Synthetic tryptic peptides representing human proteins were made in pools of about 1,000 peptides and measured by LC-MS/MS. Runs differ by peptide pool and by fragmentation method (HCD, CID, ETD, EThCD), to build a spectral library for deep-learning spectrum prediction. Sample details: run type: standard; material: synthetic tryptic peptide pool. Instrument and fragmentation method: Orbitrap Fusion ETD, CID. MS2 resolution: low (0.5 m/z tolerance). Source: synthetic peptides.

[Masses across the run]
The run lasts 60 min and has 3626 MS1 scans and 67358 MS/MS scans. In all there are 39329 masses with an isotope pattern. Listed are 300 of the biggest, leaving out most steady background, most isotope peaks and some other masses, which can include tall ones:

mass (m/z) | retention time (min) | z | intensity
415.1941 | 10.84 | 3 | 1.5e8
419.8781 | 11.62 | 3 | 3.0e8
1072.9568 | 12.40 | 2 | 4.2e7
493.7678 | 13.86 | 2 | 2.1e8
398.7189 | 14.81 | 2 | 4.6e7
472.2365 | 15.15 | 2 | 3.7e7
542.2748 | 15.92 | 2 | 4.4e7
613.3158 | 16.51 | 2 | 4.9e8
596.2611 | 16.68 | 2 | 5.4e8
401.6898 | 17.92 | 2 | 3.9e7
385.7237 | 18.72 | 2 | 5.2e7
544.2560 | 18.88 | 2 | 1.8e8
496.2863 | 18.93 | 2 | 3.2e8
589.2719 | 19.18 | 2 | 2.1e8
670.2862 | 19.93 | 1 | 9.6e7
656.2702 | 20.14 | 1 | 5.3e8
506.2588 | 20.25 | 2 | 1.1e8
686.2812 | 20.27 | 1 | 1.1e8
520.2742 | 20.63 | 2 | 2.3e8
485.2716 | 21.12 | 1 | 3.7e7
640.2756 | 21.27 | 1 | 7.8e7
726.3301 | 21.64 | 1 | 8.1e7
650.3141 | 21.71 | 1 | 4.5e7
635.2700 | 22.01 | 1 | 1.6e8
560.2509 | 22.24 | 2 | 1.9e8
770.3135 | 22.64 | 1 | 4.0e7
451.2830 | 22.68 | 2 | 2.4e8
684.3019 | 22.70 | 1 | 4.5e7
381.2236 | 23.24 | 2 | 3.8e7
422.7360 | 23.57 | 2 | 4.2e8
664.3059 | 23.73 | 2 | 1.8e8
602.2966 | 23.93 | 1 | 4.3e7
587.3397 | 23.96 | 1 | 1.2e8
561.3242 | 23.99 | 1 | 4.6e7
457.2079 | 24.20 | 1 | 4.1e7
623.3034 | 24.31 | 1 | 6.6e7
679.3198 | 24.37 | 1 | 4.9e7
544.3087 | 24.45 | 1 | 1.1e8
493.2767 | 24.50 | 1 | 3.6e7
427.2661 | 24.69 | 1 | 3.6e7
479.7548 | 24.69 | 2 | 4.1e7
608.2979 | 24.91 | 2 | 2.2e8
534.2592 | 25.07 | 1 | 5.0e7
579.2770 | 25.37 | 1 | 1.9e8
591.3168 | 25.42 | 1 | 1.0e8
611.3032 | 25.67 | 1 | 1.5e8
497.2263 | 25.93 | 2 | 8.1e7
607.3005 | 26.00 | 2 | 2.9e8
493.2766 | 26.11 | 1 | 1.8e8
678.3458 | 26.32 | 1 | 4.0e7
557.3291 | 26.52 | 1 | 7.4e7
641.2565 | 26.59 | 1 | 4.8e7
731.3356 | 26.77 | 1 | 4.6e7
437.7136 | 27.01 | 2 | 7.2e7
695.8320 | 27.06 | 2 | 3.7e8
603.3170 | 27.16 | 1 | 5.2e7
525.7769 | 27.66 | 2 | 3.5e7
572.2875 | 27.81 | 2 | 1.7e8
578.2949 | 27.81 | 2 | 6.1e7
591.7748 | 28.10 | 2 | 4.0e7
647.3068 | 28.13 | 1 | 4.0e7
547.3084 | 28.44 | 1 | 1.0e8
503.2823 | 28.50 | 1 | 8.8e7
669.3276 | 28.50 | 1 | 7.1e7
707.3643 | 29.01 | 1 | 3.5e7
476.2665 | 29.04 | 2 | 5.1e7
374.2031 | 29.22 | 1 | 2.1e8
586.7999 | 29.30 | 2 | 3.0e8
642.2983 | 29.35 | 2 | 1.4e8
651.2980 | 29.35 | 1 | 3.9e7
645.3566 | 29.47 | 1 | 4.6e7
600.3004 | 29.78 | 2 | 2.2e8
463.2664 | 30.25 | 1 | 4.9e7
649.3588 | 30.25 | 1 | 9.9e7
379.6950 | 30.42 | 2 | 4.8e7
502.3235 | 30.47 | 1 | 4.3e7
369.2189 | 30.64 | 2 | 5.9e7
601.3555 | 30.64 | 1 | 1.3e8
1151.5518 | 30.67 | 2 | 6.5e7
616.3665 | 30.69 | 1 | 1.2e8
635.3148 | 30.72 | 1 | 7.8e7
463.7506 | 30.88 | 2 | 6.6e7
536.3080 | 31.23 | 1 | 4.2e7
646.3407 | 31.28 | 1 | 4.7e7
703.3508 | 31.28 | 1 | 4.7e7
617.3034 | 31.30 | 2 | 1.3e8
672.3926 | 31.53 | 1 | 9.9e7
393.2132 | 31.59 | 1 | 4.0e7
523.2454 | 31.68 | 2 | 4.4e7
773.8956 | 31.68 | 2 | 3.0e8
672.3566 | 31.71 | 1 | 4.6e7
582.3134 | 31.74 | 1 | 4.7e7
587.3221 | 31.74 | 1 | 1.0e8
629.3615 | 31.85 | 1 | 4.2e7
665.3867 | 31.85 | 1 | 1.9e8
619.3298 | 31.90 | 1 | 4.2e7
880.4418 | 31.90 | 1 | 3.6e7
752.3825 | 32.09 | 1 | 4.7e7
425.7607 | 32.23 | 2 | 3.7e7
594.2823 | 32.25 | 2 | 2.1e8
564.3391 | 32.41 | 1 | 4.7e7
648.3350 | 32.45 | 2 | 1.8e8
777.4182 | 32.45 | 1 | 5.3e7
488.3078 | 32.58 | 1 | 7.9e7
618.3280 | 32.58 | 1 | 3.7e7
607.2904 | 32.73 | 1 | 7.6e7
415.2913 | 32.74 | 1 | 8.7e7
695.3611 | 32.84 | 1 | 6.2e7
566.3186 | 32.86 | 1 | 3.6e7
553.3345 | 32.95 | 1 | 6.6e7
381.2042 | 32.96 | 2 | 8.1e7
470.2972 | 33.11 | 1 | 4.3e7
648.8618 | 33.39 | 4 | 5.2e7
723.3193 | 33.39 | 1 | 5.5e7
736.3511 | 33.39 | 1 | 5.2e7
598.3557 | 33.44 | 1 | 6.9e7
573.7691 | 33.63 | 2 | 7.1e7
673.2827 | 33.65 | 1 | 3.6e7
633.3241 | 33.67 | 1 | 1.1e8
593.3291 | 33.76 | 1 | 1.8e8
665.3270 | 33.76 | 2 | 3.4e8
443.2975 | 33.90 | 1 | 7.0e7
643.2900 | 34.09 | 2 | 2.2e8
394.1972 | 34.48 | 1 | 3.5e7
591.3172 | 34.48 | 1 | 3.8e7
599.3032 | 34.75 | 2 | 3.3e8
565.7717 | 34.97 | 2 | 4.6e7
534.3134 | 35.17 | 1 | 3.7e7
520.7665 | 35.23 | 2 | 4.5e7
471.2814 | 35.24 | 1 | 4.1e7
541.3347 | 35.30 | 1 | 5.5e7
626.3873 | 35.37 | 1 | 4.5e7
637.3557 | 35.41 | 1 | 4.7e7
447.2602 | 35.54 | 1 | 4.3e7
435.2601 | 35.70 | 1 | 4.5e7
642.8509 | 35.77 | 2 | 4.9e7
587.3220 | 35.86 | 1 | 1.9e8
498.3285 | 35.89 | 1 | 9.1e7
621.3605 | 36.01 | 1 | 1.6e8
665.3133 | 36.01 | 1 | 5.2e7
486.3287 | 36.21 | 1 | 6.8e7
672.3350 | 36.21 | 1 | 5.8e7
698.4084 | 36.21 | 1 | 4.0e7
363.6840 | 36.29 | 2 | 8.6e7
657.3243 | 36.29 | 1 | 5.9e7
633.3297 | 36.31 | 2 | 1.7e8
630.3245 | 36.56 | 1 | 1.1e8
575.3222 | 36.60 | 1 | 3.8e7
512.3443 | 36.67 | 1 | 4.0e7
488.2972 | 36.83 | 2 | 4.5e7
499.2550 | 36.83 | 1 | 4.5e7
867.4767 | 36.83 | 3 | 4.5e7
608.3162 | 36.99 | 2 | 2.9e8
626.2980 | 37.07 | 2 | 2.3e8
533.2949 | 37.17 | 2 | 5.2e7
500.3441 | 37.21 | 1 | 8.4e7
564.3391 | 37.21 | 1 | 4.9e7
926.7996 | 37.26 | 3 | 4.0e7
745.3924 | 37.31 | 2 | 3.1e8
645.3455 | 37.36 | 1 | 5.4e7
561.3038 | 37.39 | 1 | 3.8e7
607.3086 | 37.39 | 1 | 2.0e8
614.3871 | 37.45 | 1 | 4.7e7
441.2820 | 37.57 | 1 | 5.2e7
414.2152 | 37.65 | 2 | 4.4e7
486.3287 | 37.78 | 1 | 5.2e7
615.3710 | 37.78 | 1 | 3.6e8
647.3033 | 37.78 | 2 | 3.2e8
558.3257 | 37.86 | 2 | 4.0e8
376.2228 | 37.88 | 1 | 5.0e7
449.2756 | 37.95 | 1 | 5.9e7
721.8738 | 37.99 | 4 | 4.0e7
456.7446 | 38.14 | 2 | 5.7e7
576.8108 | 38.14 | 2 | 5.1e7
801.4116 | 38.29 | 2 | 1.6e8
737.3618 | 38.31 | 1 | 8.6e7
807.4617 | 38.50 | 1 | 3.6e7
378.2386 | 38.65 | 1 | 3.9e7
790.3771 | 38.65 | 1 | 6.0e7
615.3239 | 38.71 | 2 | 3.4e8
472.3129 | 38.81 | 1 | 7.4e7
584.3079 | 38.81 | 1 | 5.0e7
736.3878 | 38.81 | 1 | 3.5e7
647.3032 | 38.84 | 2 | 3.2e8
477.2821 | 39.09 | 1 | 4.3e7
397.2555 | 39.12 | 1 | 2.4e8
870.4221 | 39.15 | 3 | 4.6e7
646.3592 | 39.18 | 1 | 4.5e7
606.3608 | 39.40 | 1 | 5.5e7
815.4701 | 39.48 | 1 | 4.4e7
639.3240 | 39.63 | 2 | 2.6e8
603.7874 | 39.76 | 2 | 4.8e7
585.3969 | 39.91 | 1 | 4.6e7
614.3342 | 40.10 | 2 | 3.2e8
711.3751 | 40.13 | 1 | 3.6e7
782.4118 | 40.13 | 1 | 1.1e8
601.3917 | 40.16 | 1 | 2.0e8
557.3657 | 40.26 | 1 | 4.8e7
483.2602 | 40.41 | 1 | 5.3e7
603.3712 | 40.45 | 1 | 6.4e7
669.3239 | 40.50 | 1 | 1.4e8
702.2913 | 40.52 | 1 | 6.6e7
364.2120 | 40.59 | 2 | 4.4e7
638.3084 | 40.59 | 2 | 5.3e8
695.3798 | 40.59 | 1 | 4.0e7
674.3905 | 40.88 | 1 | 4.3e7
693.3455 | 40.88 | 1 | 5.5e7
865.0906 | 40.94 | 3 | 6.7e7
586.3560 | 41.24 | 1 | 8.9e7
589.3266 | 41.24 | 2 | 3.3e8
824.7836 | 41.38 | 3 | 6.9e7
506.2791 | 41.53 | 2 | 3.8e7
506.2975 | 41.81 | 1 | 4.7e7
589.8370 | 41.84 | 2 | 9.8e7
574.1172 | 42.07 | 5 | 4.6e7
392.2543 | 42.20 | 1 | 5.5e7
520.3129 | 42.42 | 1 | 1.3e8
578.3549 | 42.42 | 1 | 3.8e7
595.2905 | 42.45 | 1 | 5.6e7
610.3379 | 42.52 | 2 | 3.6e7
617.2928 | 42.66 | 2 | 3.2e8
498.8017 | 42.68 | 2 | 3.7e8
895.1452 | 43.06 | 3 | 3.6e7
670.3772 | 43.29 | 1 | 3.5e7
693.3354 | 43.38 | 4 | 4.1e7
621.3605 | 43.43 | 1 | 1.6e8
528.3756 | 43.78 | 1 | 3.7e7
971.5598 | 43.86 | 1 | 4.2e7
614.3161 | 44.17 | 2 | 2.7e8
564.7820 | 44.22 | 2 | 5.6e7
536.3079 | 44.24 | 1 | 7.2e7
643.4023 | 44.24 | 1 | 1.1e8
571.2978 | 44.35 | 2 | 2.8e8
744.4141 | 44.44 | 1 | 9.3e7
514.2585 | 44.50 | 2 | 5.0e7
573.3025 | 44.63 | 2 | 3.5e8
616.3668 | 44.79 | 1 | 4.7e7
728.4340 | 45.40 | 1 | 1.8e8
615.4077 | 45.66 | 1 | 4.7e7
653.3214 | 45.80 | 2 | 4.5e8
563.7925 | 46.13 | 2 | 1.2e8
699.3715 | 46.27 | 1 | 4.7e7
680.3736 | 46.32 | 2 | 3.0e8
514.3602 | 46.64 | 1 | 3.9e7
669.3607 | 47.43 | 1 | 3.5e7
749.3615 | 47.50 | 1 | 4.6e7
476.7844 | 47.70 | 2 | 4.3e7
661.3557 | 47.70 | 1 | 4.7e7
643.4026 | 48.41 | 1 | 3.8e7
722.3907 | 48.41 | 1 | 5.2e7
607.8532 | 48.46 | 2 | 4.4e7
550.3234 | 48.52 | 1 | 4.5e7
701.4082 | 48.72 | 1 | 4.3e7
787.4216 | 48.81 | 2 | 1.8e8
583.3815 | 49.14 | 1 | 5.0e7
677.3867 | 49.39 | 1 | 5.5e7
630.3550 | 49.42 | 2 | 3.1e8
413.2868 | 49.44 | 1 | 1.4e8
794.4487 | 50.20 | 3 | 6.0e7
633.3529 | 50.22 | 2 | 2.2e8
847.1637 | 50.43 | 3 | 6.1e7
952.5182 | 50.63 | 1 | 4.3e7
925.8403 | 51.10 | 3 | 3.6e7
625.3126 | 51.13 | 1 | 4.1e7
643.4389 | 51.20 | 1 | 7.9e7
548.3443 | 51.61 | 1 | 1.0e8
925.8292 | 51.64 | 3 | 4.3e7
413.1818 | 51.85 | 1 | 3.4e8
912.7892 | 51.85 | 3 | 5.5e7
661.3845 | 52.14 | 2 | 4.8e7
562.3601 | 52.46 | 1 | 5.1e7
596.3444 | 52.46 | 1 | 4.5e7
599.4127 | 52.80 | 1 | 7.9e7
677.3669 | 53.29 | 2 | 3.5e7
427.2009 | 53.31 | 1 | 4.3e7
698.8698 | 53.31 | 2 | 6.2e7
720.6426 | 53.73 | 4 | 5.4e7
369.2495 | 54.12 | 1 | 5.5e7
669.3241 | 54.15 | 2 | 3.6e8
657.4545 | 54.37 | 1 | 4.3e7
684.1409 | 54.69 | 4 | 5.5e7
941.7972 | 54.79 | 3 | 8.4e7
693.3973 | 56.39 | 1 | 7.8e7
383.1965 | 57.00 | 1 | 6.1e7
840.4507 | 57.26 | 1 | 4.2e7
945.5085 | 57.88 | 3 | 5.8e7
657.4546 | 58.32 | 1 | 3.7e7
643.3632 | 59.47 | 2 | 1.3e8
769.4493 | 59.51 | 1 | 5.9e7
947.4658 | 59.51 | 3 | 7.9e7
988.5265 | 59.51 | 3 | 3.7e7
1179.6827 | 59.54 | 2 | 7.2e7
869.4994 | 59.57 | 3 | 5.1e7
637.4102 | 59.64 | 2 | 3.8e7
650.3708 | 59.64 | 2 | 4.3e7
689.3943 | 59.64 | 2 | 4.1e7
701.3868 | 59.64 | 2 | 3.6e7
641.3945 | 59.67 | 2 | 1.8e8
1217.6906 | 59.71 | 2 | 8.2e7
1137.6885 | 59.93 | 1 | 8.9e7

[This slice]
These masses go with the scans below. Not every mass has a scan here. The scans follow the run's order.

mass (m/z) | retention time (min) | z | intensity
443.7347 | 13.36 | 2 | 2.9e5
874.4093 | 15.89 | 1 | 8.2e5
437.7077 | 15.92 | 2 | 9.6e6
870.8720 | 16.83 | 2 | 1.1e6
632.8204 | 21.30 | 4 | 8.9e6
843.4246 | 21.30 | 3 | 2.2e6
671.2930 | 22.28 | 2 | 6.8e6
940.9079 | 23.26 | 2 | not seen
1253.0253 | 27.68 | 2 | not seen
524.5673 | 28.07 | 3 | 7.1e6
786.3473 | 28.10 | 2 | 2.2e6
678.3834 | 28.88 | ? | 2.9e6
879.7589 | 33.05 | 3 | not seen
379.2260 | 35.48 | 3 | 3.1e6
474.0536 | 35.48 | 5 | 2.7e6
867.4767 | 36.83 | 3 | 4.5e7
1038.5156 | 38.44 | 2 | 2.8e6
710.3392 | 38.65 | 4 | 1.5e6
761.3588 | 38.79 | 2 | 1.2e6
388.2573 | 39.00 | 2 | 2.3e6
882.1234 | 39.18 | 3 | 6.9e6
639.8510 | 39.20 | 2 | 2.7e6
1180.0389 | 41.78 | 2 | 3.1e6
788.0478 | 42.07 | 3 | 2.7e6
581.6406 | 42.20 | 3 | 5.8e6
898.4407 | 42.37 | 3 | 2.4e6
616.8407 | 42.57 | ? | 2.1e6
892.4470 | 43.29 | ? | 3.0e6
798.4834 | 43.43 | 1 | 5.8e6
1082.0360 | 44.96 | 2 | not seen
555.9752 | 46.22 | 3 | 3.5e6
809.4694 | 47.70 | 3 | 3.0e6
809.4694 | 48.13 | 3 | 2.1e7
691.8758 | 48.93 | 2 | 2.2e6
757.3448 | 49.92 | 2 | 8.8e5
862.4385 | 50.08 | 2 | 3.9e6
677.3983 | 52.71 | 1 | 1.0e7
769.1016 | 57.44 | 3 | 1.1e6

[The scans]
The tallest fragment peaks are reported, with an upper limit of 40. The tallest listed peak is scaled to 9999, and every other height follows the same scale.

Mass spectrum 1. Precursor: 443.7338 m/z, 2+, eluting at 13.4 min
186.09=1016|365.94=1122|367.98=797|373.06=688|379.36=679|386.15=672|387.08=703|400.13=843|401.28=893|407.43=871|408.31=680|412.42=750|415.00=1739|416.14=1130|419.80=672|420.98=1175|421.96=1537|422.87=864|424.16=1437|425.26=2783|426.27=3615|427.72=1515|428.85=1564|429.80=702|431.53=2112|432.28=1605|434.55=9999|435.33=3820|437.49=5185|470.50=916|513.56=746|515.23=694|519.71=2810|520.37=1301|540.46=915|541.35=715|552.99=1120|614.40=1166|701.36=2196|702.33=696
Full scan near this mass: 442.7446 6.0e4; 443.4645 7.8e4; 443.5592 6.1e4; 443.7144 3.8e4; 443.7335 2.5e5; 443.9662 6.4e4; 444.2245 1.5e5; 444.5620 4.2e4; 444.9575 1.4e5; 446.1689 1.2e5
First choice: GQSIQEPK - 85%; alternatively ANSLKPEQ - 10%
Different peptides fit this precursor.
Peak assignments for the leading candidate: 186.09: b2, 373.06: y3, 386.15: b4, 434.55: p-H2O 2+, 614.40: y5, 701.36: y6, 702.33: y6 13C

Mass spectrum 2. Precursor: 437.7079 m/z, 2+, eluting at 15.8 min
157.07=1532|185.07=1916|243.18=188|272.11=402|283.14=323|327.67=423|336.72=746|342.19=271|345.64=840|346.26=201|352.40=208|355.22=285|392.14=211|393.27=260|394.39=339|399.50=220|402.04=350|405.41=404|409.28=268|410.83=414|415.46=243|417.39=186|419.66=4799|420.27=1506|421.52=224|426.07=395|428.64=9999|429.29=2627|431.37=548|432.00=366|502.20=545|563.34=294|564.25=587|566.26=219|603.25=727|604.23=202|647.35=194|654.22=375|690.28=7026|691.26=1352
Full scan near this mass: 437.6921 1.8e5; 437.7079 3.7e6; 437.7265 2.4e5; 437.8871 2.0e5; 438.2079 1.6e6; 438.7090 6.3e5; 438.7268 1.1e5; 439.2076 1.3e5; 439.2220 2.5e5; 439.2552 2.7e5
First choice: ALSTC(cam)VSH - 99%
Peak assignments: 157.07: a2, 185.07: b2, 243.18: y2, 272.11: b3, 342.19: y3, 345.64: y6 2+, 355.22: b4-H2O, 428.64: p-H2O 2+, 502.20: y4, 603.25: y5, 604.23: y5 13C, 690.28: y6, 691.26: y6 13C

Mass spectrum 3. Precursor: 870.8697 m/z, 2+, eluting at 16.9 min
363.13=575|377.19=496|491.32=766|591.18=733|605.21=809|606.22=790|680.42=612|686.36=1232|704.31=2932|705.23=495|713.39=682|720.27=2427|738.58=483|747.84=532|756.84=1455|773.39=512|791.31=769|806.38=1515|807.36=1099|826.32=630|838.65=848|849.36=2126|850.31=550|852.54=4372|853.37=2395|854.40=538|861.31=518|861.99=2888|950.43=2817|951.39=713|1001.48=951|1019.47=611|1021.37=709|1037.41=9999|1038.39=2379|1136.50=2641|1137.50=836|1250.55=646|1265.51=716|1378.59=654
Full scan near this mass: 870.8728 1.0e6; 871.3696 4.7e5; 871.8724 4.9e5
First choice: LDSC(cam)EVSTENDQSTR - 99%
Peak assignments: 363.13: y3, 491.32: y4, 605.21: b5, 606.22: y5, 686.36: b6-H2O, 704.31: b6, 705.23: b6 13C, 713.39: y12 2+, 720.27: y6, 747.84: y13-H2O 2+, 756.84: y13 2+, 773.39: b7-H2O, 791.31: b7, 849.36: y7, 850.31: y7 13C, 861.99: p-H2O 2+, 950.43: y8, 951.39: y8 13C, 1019.47: y9-H2O, 1021.37: b9, 1037.41: y9, 1038.39: y9 13C, 1136.50: y10, 1137.50: y10 13C, 1250.55: b11, 1265.51: y11, 1378.59: b12

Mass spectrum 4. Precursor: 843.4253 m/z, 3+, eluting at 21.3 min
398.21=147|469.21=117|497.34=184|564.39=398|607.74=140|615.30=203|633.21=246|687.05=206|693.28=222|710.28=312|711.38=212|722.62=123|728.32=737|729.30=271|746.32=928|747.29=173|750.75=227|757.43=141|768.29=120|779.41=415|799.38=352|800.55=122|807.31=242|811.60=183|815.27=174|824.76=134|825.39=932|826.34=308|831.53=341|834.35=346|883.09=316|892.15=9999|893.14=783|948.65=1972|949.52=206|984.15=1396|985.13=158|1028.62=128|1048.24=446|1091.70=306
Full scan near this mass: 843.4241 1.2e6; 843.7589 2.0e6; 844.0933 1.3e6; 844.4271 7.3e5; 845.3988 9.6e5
First choice: GSDSSQALPGQQGTSPPARPHSPLR - 90%
Peak assignments: 564.39: y10 2+, 615.30: b7-H2O, 633.21: b7, 687.05: y13 2+, 746.32: b8, 747.29: b8 13C, 892.15: y17 2+, 948.65: y18 2+, 984.15: y19 2+, 1048.24: y20 2+, 1091.70: y21 2+

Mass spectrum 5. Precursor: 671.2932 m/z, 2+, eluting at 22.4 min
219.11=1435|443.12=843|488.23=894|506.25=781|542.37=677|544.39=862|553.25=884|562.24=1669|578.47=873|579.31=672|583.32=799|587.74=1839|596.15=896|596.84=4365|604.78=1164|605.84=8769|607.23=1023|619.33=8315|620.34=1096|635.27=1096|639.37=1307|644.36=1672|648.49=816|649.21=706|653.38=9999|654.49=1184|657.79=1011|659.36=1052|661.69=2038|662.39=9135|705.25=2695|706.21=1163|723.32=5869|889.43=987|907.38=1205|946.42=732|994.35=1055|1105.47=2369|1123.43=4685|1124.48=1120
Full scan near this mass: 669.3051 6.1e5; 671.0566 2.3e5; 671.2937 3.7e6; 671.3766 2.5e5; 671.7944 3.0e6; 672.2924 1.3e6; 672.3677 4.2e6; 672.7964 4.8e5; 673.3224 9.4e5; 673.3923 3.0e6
First choice: EEHPTEPSSESL - 99%
Peak assignments: 219.11: y2, 542.37: y10 2+, 562.24: b10 2+, 596.84: b11-H2O 2+, 605.84: b11 2+, 607.23: y11 2+, 619.33: y6, 620.34: y6 13C, 662.39: p-H2O 2+, 705.25: b6-H2O, 706.21: b6-H2O 13C, 723.32: b6, 889.43: b8-H2O, 907.38: b8, 946.42: y9, 994.35: b9, 1105.47: b10-H2O, 1123.43: b10, 1124.48: b10 13C

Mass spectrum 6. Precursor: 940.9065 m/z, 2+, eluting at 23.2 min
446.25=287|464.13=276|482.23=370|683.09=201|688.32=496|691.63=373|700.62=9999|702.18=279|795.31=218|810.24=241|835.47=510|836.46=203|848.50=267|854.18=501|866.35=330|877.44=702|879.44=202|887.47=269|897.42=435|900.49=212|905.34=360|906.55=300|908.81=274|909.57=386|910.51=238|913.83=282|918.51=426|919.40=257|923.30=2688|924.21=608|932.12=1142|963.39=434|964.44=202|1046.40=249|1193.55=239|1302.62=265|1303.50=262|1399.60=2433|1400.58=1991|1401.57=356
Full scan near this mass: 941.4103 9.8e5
First choice: SSSGYPPNQGAFSTEQSH - 99%
Peak assignments: 464.13: b5-H2O, 688.32: y6, 700.62: y13 2+, 835.47: y7, 836.46: y7 13C, 897.42: y17 2+, 900.49: b9-H2O, 918.51: b9, 919.40: b9 13C, 932.12: p-H2O 2+, 963.39: y9, 964.44: y9 13C, 1046.40: b11, 1193.55: b12, 1302.62: y12, 1303.50: y12 13C, 1399.60: y13, 1400.58: y13 13C

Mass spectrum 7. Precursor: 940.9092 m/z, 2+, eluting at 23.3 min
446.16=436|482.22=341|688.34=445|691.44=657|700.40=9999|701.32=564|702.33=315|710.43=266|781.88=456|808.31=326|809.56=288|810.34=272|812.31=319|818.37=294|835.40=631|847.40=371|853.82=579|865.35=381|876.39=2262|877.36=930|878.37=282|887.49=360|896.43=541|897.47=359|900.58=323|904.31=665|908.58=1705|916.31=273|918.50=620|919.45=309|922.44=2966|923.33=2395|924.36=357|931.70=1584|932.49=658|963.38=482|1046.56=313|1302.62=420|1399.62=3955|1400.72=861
The same precursor as scan 6 and at about the same time. Shared peaks include scan 6's b9, b11, y6, y7, y9, y12, y13 and y13 2+.
First choice: SSSGYPPNQGAFSTEQSH - 99%
Peak assignments: 688.34: y6, 700.40: y13 2+, 781.88: y14 2+, 818.37: y7-NH3, 835.40: y7, 853.82: y16 2+, 918.50: b9, 919.45: b9 13C, 931.70: p-H2O 2+, 963.38: y9, 1046.56: b11, 1302.62: y12, 1399.62: y13, 1400.72: y13 13C

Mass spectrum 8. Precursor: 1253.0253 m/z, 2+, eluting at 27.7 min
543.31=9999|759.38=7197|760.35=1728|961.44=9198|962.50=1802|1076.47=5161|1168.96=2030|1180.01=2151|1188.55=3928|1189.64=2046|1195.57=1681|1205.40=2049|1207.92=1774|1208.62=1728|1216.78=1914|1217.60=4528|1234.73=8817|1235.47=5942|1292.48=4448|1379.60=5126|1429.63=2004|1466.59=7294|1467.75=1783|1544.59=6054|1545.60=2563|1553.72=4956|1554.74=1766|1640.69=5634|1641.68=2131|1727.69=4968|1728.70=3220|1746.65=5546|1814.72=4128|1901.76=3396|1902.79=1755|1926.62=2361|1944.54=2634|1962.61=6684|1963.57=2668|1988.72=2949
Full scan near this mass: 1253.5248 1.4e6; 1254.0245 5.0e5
First choice: APSSSSSSSSSSSSSEDSDSEPLWK - 99%
Peak assignments: 543.31: y4, 759.38: y6, 961.44: y8, 962.50: y8 13C, 1076.47: y9, 1168.96: y23 2+, 1195.57: b14-H2O, 1205.40: y10, 1208.62: y24-H2O 2+, 1217.60: y24 2+, 1292.48: y11, 1379.60: y12, 1429.63: b16, 1466.59: y13, 1467.75: y13 13C, 1544.59: b17, 1545.60: b17 13C, 1553.72: y14, 1554.74: y14 13C, 1640.69: y15, 1641.68: y15 13C, 1727.69: y16, 1728.70: y16 13C, 1746.65: b19, 1814.72: y17, 1901.76: y18, 1902.79: y18 13C, 1944.54: b21-H2O, 1962.61: b21, 1963.57: b21 13C, 1988.72: y19

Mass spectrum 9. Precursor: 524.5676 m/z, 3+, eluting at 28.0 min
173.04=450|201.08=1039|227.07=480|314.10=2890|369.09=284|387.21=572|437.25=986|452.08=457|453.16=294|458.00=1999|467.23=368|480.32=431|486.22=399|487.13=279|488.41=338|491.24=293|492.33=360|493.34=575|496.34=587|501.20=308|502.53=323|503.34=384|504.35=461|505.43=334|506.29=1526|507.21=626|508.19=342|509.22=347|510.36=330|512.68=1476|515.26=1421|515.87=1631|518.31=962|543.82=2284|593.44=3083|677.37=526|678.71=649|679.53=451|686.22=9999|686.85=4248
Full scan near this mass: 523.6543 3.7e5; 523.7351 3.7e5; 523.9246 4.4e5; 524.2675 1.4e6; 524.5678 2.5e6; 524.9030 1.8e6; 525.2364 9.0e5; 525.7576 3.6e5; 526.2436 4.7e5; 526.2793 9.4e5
First choice: AEWVTNEAGFSHSH - 90%
Peak assignments: 173.04: a2, 201.08: b2, 387.21: b3, 458.00: y12 3+, 467.23: y4, 486.22: b4, 493.34: y9 2+, 543.82: y10 2+, 593.44: y11 2+, 686.22: y12 2+

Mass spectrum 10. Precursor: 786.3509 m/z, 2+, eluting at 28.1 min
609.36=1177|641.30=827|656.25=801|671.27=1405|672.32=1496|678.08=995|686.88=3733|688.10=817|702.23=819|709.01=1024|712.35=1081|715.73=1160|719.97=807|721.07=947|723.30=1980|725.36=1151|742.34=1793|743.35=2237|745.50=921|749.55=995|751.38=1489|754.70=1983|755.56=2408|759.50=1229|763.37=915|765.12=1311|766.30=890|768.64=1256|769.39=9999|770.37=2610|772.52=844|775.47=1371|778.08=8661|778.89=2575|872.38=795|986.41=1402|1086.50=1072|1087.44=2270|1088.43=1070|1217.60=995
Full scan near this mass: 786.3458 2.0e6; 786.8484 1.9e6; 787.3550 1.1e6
First choice: AEWVTNEAGFSHSH - 60%
Peak assignments: 671.27: y6, 742.34: y7, 1086.50: y10, 1087.44: b10-H2O, 1088.43: b10-H2O 13C

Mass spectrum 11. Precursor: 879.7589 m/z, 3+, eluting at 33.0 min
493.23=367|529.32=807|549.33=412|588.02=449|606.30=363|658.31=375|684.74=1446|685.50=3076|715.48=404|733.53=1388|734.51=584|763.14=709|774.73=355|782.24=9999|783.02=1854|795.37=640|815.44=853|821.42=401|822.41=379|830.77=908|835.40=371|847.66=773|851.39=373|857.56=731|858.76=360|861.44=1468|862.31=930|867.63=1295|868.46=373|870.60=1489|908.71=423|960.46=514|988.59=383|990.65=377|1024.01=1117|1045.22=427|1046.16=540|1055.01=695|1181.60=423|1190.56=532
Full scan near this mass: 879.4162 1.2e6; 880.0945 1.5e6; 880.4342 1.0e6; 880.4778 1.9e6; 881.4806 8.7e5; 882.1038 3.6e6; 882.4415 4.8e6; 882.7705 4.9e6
First choice: QGIC(cam)RLETSESSVTEGGIALDETGK - 90%
Peak assignments: 549.33: y5, 733.53: y7, 734.51: y7 13C, 830.77: b15-H2O 2+ or b15-NH3 2+, 857.56: b7, 867.63: b16 2+, 960.46: y10, 988.59: b19 2+, 1190.56: y12

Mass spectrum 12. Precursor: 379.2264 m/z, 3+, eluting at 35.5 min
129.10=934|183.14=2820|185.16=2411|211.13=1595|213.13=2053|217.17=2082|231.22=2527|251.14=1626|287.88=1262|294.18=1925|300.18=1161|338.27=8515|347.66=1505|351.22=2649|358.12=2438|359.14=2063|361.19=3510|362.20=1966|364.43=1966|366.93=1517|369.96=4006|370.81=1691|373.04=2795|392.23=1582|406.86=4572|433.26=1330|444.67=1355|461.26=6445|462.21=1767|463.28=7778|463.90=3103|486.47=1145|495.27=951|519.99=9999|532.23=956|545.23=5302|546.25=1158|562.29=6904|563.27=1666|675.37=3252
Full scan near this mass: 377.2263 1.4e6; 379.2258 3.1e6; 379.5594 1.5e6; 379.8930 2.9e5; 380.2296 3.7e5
First choice: PLIHLWQTK - 99%
Peak assignments: 129.10: y1-H2O, 183.14: a2, 211.13: b2, 287.88: b5 2+, 338.27: y5 2+, 358.12: y3-H2O, 406.86: y6 2+, 444.67: b7 2+, 461.26: b4, 462.21: b4 13C, 463.28: y7 2+, 486.47: b8-H2O 2+, 495.27: b8 2+, 519.99: y8 2+, 562.29: y4, 563.27: y4 13C, 675.37: y5

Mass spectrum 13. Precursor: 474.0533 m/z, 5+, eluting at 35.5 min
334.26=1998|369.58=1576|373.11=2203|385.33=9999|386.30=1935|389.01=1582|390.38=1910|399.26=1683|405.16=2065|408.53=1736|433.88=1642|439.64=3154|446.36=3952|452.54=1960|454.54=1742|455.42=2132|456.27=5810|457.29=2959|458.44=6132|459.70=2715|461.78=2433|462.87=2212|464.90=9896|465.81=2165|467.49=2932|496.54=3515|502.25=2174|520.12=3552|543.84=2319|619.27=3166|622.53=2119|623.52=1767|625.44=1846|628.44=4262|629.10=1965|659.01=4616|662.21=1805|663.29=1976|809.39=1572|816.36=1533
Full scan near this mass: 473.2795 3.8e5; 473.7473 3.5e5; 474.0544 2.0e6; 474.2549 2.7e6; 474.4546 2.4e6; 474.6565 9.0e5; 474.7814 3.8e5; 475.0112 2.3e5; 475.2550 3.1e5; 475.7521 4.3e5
First choice: no peptide assigned

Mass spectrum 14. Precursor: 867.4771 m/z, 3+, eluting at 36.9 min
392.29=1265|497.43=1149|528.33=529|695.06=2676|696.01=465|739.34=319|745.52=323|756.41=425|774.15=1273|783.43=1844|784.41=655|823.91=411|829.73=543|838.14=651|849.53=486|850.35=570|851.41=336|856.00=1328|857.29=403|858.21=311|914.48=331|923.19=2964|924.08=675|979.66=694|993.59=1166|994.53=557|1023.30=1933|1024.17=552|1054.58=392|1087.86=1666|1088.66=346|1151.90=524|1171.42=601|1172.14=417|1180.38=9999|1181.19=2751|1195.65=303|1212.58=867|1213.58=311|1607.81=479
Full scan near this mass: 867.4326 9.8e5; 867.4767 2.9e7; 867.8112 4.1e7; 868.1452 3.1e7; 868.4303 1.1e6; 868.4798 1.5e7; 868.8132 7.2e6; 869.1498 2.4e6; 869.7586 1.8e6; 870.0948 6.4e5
First choice: LQGQESILGQGTPGLQPLPGTPRQK - 99%
Peak assignments: 392.29: y7 2+, 497.43: y9 2+ or y14 3+, 528.33: y4, 695.06: y13 2+, 739.34: b7-NH3, 745.52: y14 2+, 756.41: b7, 774.15: y15 2+, 783.43: y7, 784.41: y7 13C, 838.14: y16 2+, 923.19: y18 2+, 979.66: y19 2+, 993.59: y9, 994.53: y9 13C, 1023.30: y20 2+, 1054.58: b10, 1087.86: y21 2+, 1151.90: y22 2+, 1180.38: y23 2+, 1195.65: b12-NH3, 1212.58: b12, 1213.58: b12 13C, 1607.81: b16

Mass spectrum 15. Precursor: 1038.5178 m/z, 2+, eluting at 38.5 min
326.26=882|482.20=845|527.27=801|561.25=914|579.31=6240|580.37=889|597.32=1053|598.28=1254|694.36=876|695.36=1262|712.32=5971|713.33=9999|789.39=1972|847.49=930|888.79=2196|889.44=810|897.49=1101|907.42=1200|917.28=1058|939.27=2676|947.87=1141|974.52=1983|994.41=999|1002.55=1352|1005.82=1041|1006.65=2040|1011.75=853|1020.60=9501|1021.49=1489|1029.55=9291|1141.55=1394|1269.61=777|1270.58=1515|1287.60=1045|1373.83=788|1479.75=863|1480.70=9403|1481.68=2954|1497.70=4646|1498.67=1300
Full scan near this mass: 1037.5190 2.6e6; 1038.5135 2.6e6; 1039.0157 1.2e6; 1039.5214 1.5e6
First choice: QPIFSQYASHQPLPQATY - 90%
Peak assignments: 482.20: y4, 561.25: y5-H2O, 579.31: y5, 580.37: y5 13C, 789.39: y7, 847.49: b7-NH3, 897.49: b16 2+, 907.42: a8, 974.52: y17 2+, 1029.55: p-H2O 2+, 1141.55: y10, 1269.61: b11-H2O, 1270.58: b11-NH3, 1287.60: b11, 1479.75: b13-H2O, 1480.70: b13-NH3, 1481.68: b13-NH3 13C, 1497.70: b13, 1498.67: b13 13C

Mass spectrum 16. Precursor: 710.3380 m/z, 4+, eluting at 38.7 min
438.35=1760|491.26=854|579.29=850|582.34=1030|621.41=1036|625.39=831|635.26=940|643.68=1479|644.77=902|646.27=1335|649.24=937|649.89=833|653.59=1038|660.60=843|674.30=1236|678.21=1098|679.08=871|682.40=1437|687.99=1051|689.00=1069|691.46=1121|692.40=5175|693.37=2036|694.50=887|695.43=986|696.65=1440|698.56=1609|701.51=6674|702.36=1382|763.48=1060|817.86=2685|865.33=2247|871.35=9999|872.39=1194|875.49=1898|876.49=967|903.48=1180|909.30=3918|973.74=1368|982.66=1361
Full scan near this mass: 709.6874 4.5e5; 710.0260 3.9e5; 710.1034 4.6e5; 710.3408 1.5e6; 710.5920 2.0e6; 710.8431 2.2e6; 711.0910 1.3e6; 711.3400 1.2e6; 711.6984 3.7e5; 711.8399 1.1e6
First choice: LNC(cam)YSLSGHTALHFC(cam)TTPSSILC(cam)AK - 99%
Peak assignments: 438.35: y8 2+, 491.26: y4, 691.46: y6, 692.40: y12 2+, 817.86: y14 2+ or y22 3+, 871.35: y23 3+, 875.49: y8, 876.49: y8 13C, 909.30: y24 3+, 982.66: b17 2+

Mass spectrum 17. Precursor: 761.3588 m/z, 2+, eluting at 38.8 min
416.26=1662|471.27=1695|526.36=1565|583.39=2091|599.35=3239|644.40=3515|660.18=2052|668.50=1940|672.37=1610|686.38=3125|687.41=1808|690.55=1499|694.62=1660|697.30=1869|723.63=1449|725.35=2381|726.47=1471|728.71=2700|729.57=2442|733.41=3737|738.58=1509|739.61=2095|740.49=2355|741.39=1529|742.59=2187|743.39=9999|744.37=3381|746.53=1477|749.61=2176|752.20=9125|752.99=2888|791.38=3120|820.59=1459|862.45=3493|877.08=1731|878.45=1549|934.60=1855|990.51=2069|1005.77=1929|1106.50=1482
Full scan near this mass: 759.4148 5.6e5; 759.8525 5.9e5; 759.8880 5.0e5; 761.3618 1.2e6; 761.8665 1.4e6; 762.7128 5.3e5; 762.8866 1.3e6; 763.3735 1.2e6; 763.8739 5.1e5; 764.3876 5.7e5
First choice: GEEDTQAFDIGALR - 90%
Peak assignments: 416.26: y4, 644.40: y6, 660.18: b6, 668.50: y12 2+, 752.20: p-H2O 2+, 791.38: y7, 862.45: y8, 878.45: b8, 990.51: y9, 1106.50: b10

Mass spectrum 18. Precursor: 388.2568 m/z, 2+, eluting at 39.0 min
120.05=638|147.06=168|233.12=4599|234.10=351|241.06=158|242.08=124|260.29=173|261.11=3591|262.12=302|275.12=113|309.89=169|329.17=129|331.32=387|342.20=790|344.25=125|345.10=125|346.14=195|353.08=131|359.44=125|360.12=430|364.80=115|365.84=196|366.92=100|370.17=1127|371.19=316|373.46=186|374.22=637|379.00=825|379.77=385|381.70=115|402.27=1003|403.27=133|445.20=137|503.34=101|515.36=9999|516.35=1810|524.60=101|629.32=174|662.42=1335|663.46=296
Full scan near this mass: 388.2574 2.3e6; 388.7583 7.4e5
First choice: LFLAAIK - 98%
Peak assignments: 120.05: Imm-F, 233.12: a2, 261.11: b2, 331.32: y3, 374.22: b3, 379.00: p-H2O 2+, 402.27: y4, 403.27: y4 13C, 515.36: y5, 516.35: b5, 662.42: y6, 663.46: y6 13C

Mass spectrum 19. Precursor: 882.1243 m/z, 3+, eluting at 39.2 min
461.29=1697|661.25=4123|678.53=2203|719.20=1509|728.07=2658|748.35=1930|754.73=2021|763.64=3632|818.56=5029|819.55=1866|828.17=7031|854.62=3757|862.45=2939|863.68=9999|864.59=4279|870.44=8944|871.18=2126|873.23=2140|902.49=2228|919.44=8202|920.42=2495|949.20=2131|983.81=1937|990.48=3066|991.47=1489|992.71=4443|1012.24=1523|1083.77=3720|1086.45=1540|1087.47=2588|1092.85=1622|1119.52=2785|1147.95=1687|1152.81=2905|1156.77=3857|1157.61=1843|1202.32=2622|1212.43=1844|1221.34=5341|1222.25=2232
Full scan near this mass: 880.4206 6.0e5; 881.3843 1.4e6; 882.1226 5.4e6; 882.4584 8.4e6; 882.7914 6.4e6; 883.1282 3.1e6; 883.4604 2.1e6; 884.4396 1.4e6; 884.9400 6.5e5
First choice: QLVTETLQQASRVAEAGNSSIQEGK - 99%
Peak assignments: 461.29: y4, 661.25: y6, 678.53: b12 2+, 728.07: b13 2+, 748.35: y7, 763.64: b14 2+, 828.17: b15 2+, 854.62: b16-H2O 2+, 862.45: y8, 863.68: b16 2+, 902.49: y9-NH3, 919.44: y9, 920.42: y9 13C, 949.20: b18 2+, 990.48: y10, 991.47: y10 13C, 992.71: b19 2+, 1083.77: b21-H2O 2+, 1092.85: b21 2+, 1119.52: y11, 1152.81: y22 2+, 1156.77: b22 2+, 1202.32: y23 2+, 1221.34: b23 2+

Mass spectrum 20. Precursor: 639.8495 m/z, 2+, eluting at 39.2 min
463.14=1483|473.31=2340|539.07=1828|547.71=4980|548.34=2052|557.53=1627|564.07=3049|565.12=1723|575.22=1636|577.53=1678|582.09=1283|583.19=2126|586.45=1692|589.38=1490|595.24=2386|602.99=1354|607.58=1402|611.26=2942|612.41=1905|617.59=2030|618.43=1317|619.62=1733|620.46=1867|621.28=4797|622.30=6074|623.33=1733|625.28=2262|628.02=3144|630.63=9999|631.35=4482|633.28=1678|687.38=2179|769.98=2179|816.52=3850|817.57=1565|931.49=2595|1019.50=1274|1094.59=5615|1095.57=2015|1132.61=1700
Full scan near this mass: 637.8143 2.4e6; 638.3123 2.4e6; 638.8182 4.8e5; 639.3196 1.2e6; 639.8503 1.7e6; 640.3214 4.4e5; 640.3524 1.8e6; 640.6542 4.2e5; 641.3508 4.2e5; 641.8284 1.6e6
First choice: LAYDETLNVLK - 99%
Peak assignments: 463.14: b4, 473.31: y4, 547.71: y9 2+, 586.45: y5, 630.63: p-H2O 2+, 687.38: y6, 816.52: y7, 817.57: y7 13C, 931.49: y8, 1019.50: b9, 1094.59: y9, 1095.57: y9 13C, 1132.61: b10

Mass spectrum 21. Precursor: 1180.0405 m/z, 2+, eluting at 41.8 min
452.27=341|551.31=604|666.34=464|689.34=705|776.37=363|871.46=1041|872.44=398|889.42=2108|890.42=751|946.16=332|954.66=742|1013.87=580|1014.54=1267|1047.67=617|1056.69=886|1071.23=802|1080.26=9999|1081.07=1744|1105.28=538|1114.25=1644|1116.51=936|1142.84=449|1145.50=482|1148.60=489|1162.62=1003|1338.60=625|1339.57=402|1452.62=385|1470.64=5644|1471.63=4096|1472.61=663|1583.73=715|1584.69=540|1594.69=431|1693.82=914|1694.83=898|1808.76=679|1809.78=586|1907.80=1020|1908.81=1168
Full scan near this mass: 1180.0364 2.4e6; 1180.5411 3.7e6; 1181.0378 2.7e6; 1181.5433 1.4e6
First choice: VTPEGEYIPLDHQDVDVGFDGG - 99%
Peak assignments: 452.27: y5, 551.31: y6, 666.34: y7, 776.37: b7, 871.46: b8-H2O, 889.42: b8, 890.42: b8 13C, 954.66: b17 2+, 1056.69: b19 2+, 1071.23: y20-H2O 2+, 1080.26: y20 2+, 1114.25: b20 2+, 1145.50: y11, 1452.62: y14-H2O, 1470.64: y14, 1471.63: y14 13C, 1583.73: y15, 1584.69: y15 13C, 1594.69: b14, 1693.82: b15, 1694.83: b15 13C, 1808.76: b16, 1809.78: b16 13C, 1907.80: b17, 1908.81: b17 13C

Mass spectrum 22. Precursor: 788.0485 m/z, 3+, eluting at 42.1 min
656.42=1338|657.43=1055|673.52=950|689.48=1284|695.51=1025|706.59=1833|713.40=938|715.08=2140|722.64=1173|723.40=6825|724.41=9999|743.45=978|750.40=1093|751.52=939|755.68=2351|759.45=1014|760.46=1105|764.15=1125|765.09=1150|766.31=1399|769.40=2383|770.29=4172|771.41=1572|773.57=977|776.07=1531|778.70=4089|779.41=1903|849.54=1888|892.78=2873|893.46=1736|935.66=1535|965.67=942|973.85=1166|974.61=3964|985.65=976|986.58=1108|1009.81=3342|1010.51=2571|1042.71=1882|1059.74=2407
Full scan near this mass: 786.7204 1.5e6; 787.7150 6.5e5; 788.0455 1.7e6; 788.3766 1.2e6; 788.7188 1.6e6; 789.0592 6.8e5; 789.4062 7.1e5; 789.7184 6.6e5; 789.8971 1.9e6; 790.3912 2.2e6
First choice: TVQC(cam)KVTLLDGTEYSC(cam)DLEK picked at isotope +3 - 75%
Peak assignments: 723.40: b13 2+, 1042.71: b18 2+

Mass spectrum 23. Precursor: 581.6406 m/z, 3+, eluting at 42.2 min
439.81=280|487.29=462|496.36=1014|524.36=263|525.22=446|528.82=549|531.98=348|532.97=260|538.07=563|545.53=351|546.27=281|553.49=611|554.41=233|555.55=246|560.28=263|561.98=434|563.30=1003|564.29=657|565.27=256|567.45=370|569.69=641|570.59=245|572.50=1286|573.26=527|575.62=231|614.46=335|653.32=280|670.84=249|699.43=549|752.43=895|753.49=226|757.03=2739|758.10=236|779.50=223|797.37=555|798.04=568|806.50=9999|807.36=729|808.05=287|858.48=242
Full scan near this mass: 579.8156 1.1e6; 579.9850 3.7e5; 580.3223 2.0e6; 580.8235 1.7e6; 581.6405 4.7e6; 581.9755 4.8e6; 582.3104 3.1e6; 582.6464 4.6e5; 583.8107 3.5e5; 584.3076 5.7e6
First choice: TTHAPPGDTLVHLGDVL - 99%
Peak assignments: 496.36: b10 2+, 653.32: y6, 752.43: y7, 753.49: y7 13C, 757.03: b15 2+, 806.50: b16 2+

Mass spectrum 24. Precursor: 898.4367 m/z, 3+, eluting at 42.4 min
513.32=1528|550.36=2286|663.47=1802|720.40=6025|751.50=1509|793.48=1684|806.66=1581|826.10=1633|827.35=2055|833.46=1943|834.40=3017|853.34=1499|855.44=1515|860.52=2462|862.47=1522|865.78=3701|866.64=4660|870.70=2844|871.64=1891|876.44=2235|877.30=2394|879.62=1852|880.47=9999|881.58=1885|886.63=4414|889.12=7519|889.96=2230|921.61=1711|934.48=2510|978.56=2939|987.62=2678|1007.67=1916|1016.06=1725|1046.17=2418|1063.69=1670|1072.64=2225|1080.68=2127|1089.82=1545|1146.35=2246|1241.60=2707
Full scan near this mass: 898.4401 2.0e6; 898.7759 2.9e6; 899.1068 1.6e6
First choice: LDYVEEHQNLSTNSETLGIEVFR - 90%
Peak assignments: 550.36: y4, 663.47: y5, 720.40: y6, 833.46: y7, 880.47: b15 2+, 934.48: y8, 978.56: b17-H2O 2+, 987.62: b17 2+, 1016.06: b18 2+, 1063.69: y9 or b19-H2O 2+, 1072.64: b19 2+, 1241.60: b10

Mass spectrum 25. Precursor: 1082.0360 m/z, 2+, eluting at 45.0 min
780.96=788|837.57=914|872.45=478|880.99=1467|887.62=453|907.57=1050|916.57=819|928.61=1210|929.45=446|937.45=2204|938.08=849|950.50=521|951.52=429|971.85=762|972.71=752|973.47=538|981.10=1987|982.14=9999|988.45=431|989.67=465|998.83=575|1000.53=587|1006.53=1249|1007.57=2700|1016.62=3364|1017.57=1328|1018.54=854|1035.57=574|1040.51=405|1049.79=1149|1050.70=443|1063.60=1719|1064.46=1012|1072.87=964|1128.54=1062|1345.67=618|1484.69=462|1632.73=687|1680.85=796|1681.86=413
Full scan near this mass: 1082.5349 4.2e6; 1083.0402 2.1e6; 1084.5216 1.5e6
First choice: AEPGQPVHALQGC(cam)TWQLSAL - 99%
Peak assignments: 880.99: b16 2+, 887.62: b9, 937.45: b17 2+, 981.10: b18 2+, 982.14: y18 2+, 1000.53: b10, 1016.62: b19 2+, 1035.57: y9, 1072.87: p-H2O 2+, 1128.54: b11, 1345.67: b13, 1484.69: y13, 1632.73: b15, 1680.85: y15, 1681.86: y15 13C

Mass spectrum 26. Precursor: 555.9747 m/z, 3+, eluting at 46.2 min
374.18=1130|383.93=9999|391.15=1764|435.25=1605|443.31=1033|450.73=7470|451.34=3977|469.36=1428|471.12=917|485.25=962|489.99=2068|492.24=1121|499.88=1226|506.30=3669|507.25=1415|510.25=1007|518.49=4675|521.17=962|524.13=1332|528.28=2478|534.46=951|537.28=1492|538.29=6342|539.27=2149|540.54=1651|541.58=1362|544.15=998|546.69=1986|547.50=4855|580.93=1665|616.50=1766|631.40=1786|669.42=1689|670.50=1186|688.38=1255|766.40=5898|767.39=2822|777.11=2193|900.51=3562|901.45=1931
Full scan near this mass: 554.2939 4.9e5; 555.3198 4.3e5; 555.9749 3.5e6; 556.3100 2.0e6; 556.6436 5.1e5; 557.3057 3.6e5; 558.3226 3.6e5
First choice: LPGHLLGPDPYALFR - 99%
Peak assignments: 383.93: y6 2+, 435.25: y3, 450.73: b9 2+, 489.99: y8 2+, 506.30: y4, 507.25: y4 13C, 518.49: y9 2+ or y14 3+, 580.93: b11 2+, 616.50: b12 2+, 631.40: b6 or y11 2+, 669.42: y5, 688.38: b7, 766.40: y6, 767.39: y6 13C, 777.11: y14 2+, 900.51: b9, 901.45: b9 13C

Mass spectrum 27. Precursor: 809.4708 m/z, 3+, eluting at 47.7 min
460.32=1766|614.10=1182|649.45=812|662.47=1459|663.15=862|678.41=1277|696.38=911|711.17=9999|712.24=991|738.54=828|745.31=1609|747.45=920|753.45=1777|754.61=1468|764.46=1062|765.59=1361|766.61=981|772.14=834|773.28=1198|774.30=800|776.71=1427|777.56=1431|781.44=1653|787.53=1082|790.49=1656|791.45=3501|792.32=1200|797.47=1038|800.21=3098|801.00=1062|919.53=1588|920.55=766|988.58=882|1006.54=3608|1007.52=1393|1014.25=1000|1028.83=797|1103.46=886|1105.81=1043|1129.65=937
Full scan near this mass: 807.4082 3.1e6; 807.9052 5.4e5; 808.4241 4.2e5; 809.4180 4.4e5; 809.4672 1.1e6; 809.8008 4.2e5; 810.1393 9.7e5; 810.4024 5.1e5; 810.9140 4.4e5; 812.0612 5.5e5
First choice: LIHGLQGASEPPPPLPPLAGVLPR - 90%
Peak assignments: 460.32: y9 2+, 614.10: y12 2+, 649.45: b13 2+, 662.47: b6 or y13 2+, 711.17: y14 2+, 790.49: b8, 919.53: y9, 920.55: y9 13C, 988.58: b10-H2O, 1006.54: b10, 1007.52: b10 13C, 1103.46: b11, 1129.65: y11

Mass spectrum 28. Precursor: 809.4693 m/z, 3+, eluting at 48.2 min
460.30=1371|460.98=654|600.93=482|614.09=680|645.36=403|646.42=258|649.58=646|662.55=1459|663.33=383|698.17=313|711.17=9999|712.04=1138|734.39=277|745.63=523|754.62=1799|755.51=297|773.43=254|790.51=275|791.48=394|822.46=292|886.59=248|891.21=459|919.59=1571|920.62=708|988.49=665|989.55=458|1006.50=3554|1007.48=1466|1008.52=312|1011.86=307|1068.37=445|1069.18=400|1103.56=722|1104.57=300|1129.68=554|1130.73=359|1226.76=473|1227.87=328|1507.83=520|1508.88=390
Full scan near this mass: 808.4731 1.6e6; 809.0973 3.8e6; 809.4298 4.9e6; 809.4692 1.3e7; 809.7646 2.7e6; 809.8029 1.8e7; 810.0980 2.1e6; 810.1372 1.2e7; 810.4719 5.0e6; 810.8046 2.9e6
The same precursor as scan 27 and at about the same time. Shared peaks include scan 27's b10, b11, b13 2+, y9, y9 2+, y11, y12 2+ and y14 2+.
First choice: LIHGLQGASEPPPPLPPLAGVLPR - 90%
Peak assignments: 460.30: y9 2+, 600.93: b12 2+, 614.09: y12 2+, 645.36: b6-NH3, 649.58: b13 2+, 662.55: y13 2+, 711.17: y14 2+, 754.62: b15 2+, 773.43: b8-NH3, 790.51: b8, 822.46: y8, 919.59: y9, 920.62: y9 13C, 988.49: b10-H2O, 1006.50: b10, 1007.48: b10 13C, 1103.56: b11, 1104.57: b11 13C, 1129.68: y11, 1130.73: y11 13C, 1226.76: y12, 1227.87: y12 13C, 1507.83: b15, 1508.88: b15 13C

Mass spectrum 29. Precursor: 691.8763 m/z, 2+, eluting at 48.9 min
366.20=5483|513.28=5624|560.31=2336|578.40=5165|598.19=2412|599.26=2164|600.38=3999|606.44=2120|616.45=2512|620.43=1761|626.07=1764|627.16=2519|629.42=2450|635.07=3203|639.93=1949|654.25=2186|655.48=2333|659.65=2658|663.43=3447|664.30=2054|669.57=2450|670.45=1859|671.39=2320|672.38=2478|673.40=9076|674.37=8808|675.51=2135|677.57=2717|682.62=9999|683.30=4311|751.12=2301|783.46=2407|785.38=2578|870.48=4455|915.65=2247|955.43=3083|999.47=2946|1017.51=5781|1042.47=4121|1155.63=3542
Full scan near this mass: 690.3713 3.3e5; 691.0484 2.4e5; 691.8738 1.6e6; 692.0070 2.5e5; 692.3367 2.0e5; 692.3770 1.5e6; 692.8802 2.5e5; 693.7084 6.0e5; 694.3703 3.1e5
First choice: NILSGLNASFPLH - 99%
Peak assignments: 366.20: y3, 513.28: y4, 578.40: y11 2+, 598.19: b6, 600.38: y5, 635.07: y12 2+, 671.39: y6, 682.62: p-H2O 2+, 783.46: b8, 785.38: y7, 870.48: b9, 955.43: y9, 999.47: b10-H2O, 1017.51: b10, 1042.47: y10, 1155.63: y11

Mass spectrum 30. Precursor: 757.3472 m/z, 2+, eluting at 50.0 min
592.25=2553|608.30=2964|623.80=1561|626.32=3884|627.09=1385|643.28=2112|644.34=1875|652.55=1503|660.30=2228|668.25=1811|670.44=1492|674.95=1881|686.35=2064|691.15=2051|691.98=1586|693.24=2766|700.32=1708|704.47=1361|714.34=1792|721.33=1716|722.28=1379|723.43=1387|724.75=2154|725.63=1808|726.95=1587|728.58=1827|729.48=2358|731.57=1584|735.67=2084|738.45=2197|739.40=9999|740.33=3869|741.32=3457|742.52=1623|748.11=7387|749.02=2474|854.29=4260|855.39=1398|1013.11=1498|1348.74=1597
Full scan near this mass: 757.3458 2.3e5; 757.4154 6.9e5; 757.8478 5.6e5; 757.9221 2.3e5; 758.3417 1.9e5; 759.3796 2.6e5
First choice: MMVANILNNEAFM(ox) - 75%
Peak assignments: 643.28: b6-NH3, 660.30: b6, 741.32: y6, 748.11: p-H2O 2+, 854.29: y7, 855.39: y7 13C, 1348.74: b12

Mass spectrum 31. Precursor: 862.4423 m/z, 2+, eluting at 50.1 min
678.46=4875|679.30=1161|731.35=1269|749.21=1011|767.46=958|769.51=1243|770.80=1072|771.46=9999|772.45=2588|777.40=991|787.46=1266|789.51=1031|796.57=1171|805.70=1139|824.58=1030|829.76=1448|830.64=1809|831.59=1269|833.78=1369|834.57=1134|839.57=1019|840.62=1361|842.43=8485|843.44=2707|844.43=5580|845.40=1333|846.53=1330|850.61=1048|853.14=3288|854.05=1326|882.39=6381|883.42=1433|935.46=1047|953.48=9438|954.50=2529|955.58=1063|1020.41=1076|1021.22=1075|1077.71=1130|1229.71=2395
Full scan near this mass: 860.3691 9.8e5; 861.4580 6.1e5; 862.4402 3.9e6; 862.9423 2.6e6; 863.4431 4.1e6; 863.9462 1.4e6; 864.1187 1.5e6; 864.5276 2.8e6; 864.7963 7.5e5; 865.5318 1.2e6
First choice: GPPTTSDLLAPDLLEQG - 60%
Peak assignments: 769.51: b8, 771.46: y7, 772.45: y7 13C, 842.43: y8, 843.44: y8 13C, 853.14: p-H2O 2+, 882.39: b9, 883.42: b9 13C, 935.46: b10-H2O, 953.48: b10, 954.50: b10 13C

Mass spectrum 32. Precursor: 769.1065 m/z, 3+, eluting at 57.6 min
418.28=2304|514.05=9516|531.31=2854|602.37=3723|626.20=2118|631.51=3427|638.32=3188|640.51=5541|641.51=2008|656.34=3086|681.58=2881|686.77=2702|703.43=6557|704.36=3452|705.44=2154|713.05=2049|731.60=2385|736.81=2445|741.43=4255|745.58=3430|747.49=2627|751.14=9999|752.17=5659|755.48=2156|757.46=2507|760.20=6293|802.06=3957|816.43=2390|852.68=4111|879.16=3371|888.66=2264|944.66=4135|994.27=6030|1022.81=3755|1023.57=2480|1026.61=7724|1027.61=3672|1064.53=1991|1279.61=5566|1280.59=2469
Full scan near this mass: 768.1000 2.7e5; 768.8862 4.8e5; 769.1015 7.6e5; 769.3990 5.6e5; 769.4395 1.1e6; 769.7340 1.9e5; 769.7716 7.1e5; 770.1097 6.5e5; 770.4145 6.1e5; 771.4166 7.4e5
First choice: TASDLLGNHSLGLPLITALVGSR - 90%
Peak assignments: 418.28: y4, 514.05: y10 2+, 531.31: y5, 602.37: y6, 631.51: b13-H2O 2+, 640.51: b13 2+, 703.43: y7, 704.36: y7 13C, 736.81: b15-H2O 2+ or b15-NH3 2+, 745.58: b15 2+, 802.06: b16 2+, 816.43: y8, 852.68: b17 2+, 879.16: b18-H2O 2+, 944.66: b19 2+, 994.27: b20 2+, 1022.81: b21 2+, 1026.61: y10, 1027.61: y10 13C, 1279.61: b13, 1280.59: b13 13C

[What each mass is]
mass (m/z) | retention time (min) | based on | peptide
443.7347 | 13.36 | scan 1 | GQSIQEPK
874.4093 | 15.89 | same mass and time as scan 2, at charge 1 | ALSTC(cam)VSH
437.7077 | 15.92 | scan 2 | ALSTC(cam)VSH
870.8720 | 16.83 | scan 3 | LDSC(cam)EVSTENDQSTR
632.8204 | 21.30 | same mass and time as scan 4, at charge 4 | GSDSSQALPGQQGTSPPARPHSPLR
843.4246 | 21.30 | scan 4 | GSDSSQALPGQQGTSPPARPHSPLR
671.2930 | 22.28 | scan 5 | EEHPTEPSSESL
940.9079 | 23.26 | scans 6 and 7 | SSSGYPPNQGAFSTEQSH
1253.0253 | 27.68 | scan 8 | APSSSSSSSSSSSSSEDSDSEPLWK
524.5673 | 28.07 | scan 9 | AEWVTNEAGFSHSH
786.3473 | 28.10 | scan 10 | AEWVTNEAGFSHSH (uncertain)
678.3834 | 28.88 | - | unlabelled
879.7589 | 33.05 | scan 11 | QGIC(cam)RLETSESSVTEGGIALDETGK
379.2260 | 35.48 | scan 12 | PLIHLWQTK
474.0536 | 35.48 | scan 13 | unlabelled
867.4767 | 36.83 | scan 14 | LQGQESILGQGTPGLQPLPGTPRQK
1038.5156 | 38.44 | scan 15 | QPIFSQYASHQPLPQATY
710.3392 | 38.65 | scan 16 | LNC(cam)YSLSGHTALHFC(cam)TTPSSILC(cam)AK
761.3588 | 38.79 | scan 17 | GEEDTQAFDIGALR
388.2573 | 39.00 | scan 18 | LFLAAIK
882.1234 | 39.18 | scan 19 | QLVTETLQQASRVAEAGNSSIQEGK
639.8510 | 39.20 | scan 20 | LAYDETLNVLK
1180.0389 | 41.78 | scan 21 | VTPEGEYIPLDHQDVDVGFDGG
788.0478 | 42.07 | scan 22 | TVQC(cam)KVTLLDGTEYSC(cam)DLEK picked at isotope +3 (uncertain)
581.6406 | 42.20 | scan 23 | TTHAPPGDTLVHLGDVL
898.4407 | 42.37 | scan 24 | LDYVEEHQNLSTNSETLGIEVFR
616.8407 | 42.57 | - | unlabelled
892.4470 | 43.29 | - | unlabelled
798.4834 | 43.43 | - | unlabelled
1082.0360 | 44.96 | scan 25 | AEPGQPVHALQGC(cam)TWQLSAL
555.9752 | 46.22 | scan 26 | LPGHLLGPDPYALFR
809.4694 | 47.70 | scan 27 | LIHGLQGASEPPPPLPPLAGVLPR
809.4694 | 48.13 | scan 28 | LIHGLQGASEPPPPLPPLAGVLPR
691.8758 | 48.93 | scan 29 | NILSGLNASFPLH
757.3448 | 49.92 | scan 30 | MMVANILNNEAFM(ox) (uncertain)
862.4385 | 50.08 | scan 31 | GPPTTSDLLAPDLLEQG (uncertain)
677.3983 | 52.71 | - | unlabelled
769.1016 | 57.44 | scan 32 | TASDLLGNHSLGLPLITALVGSR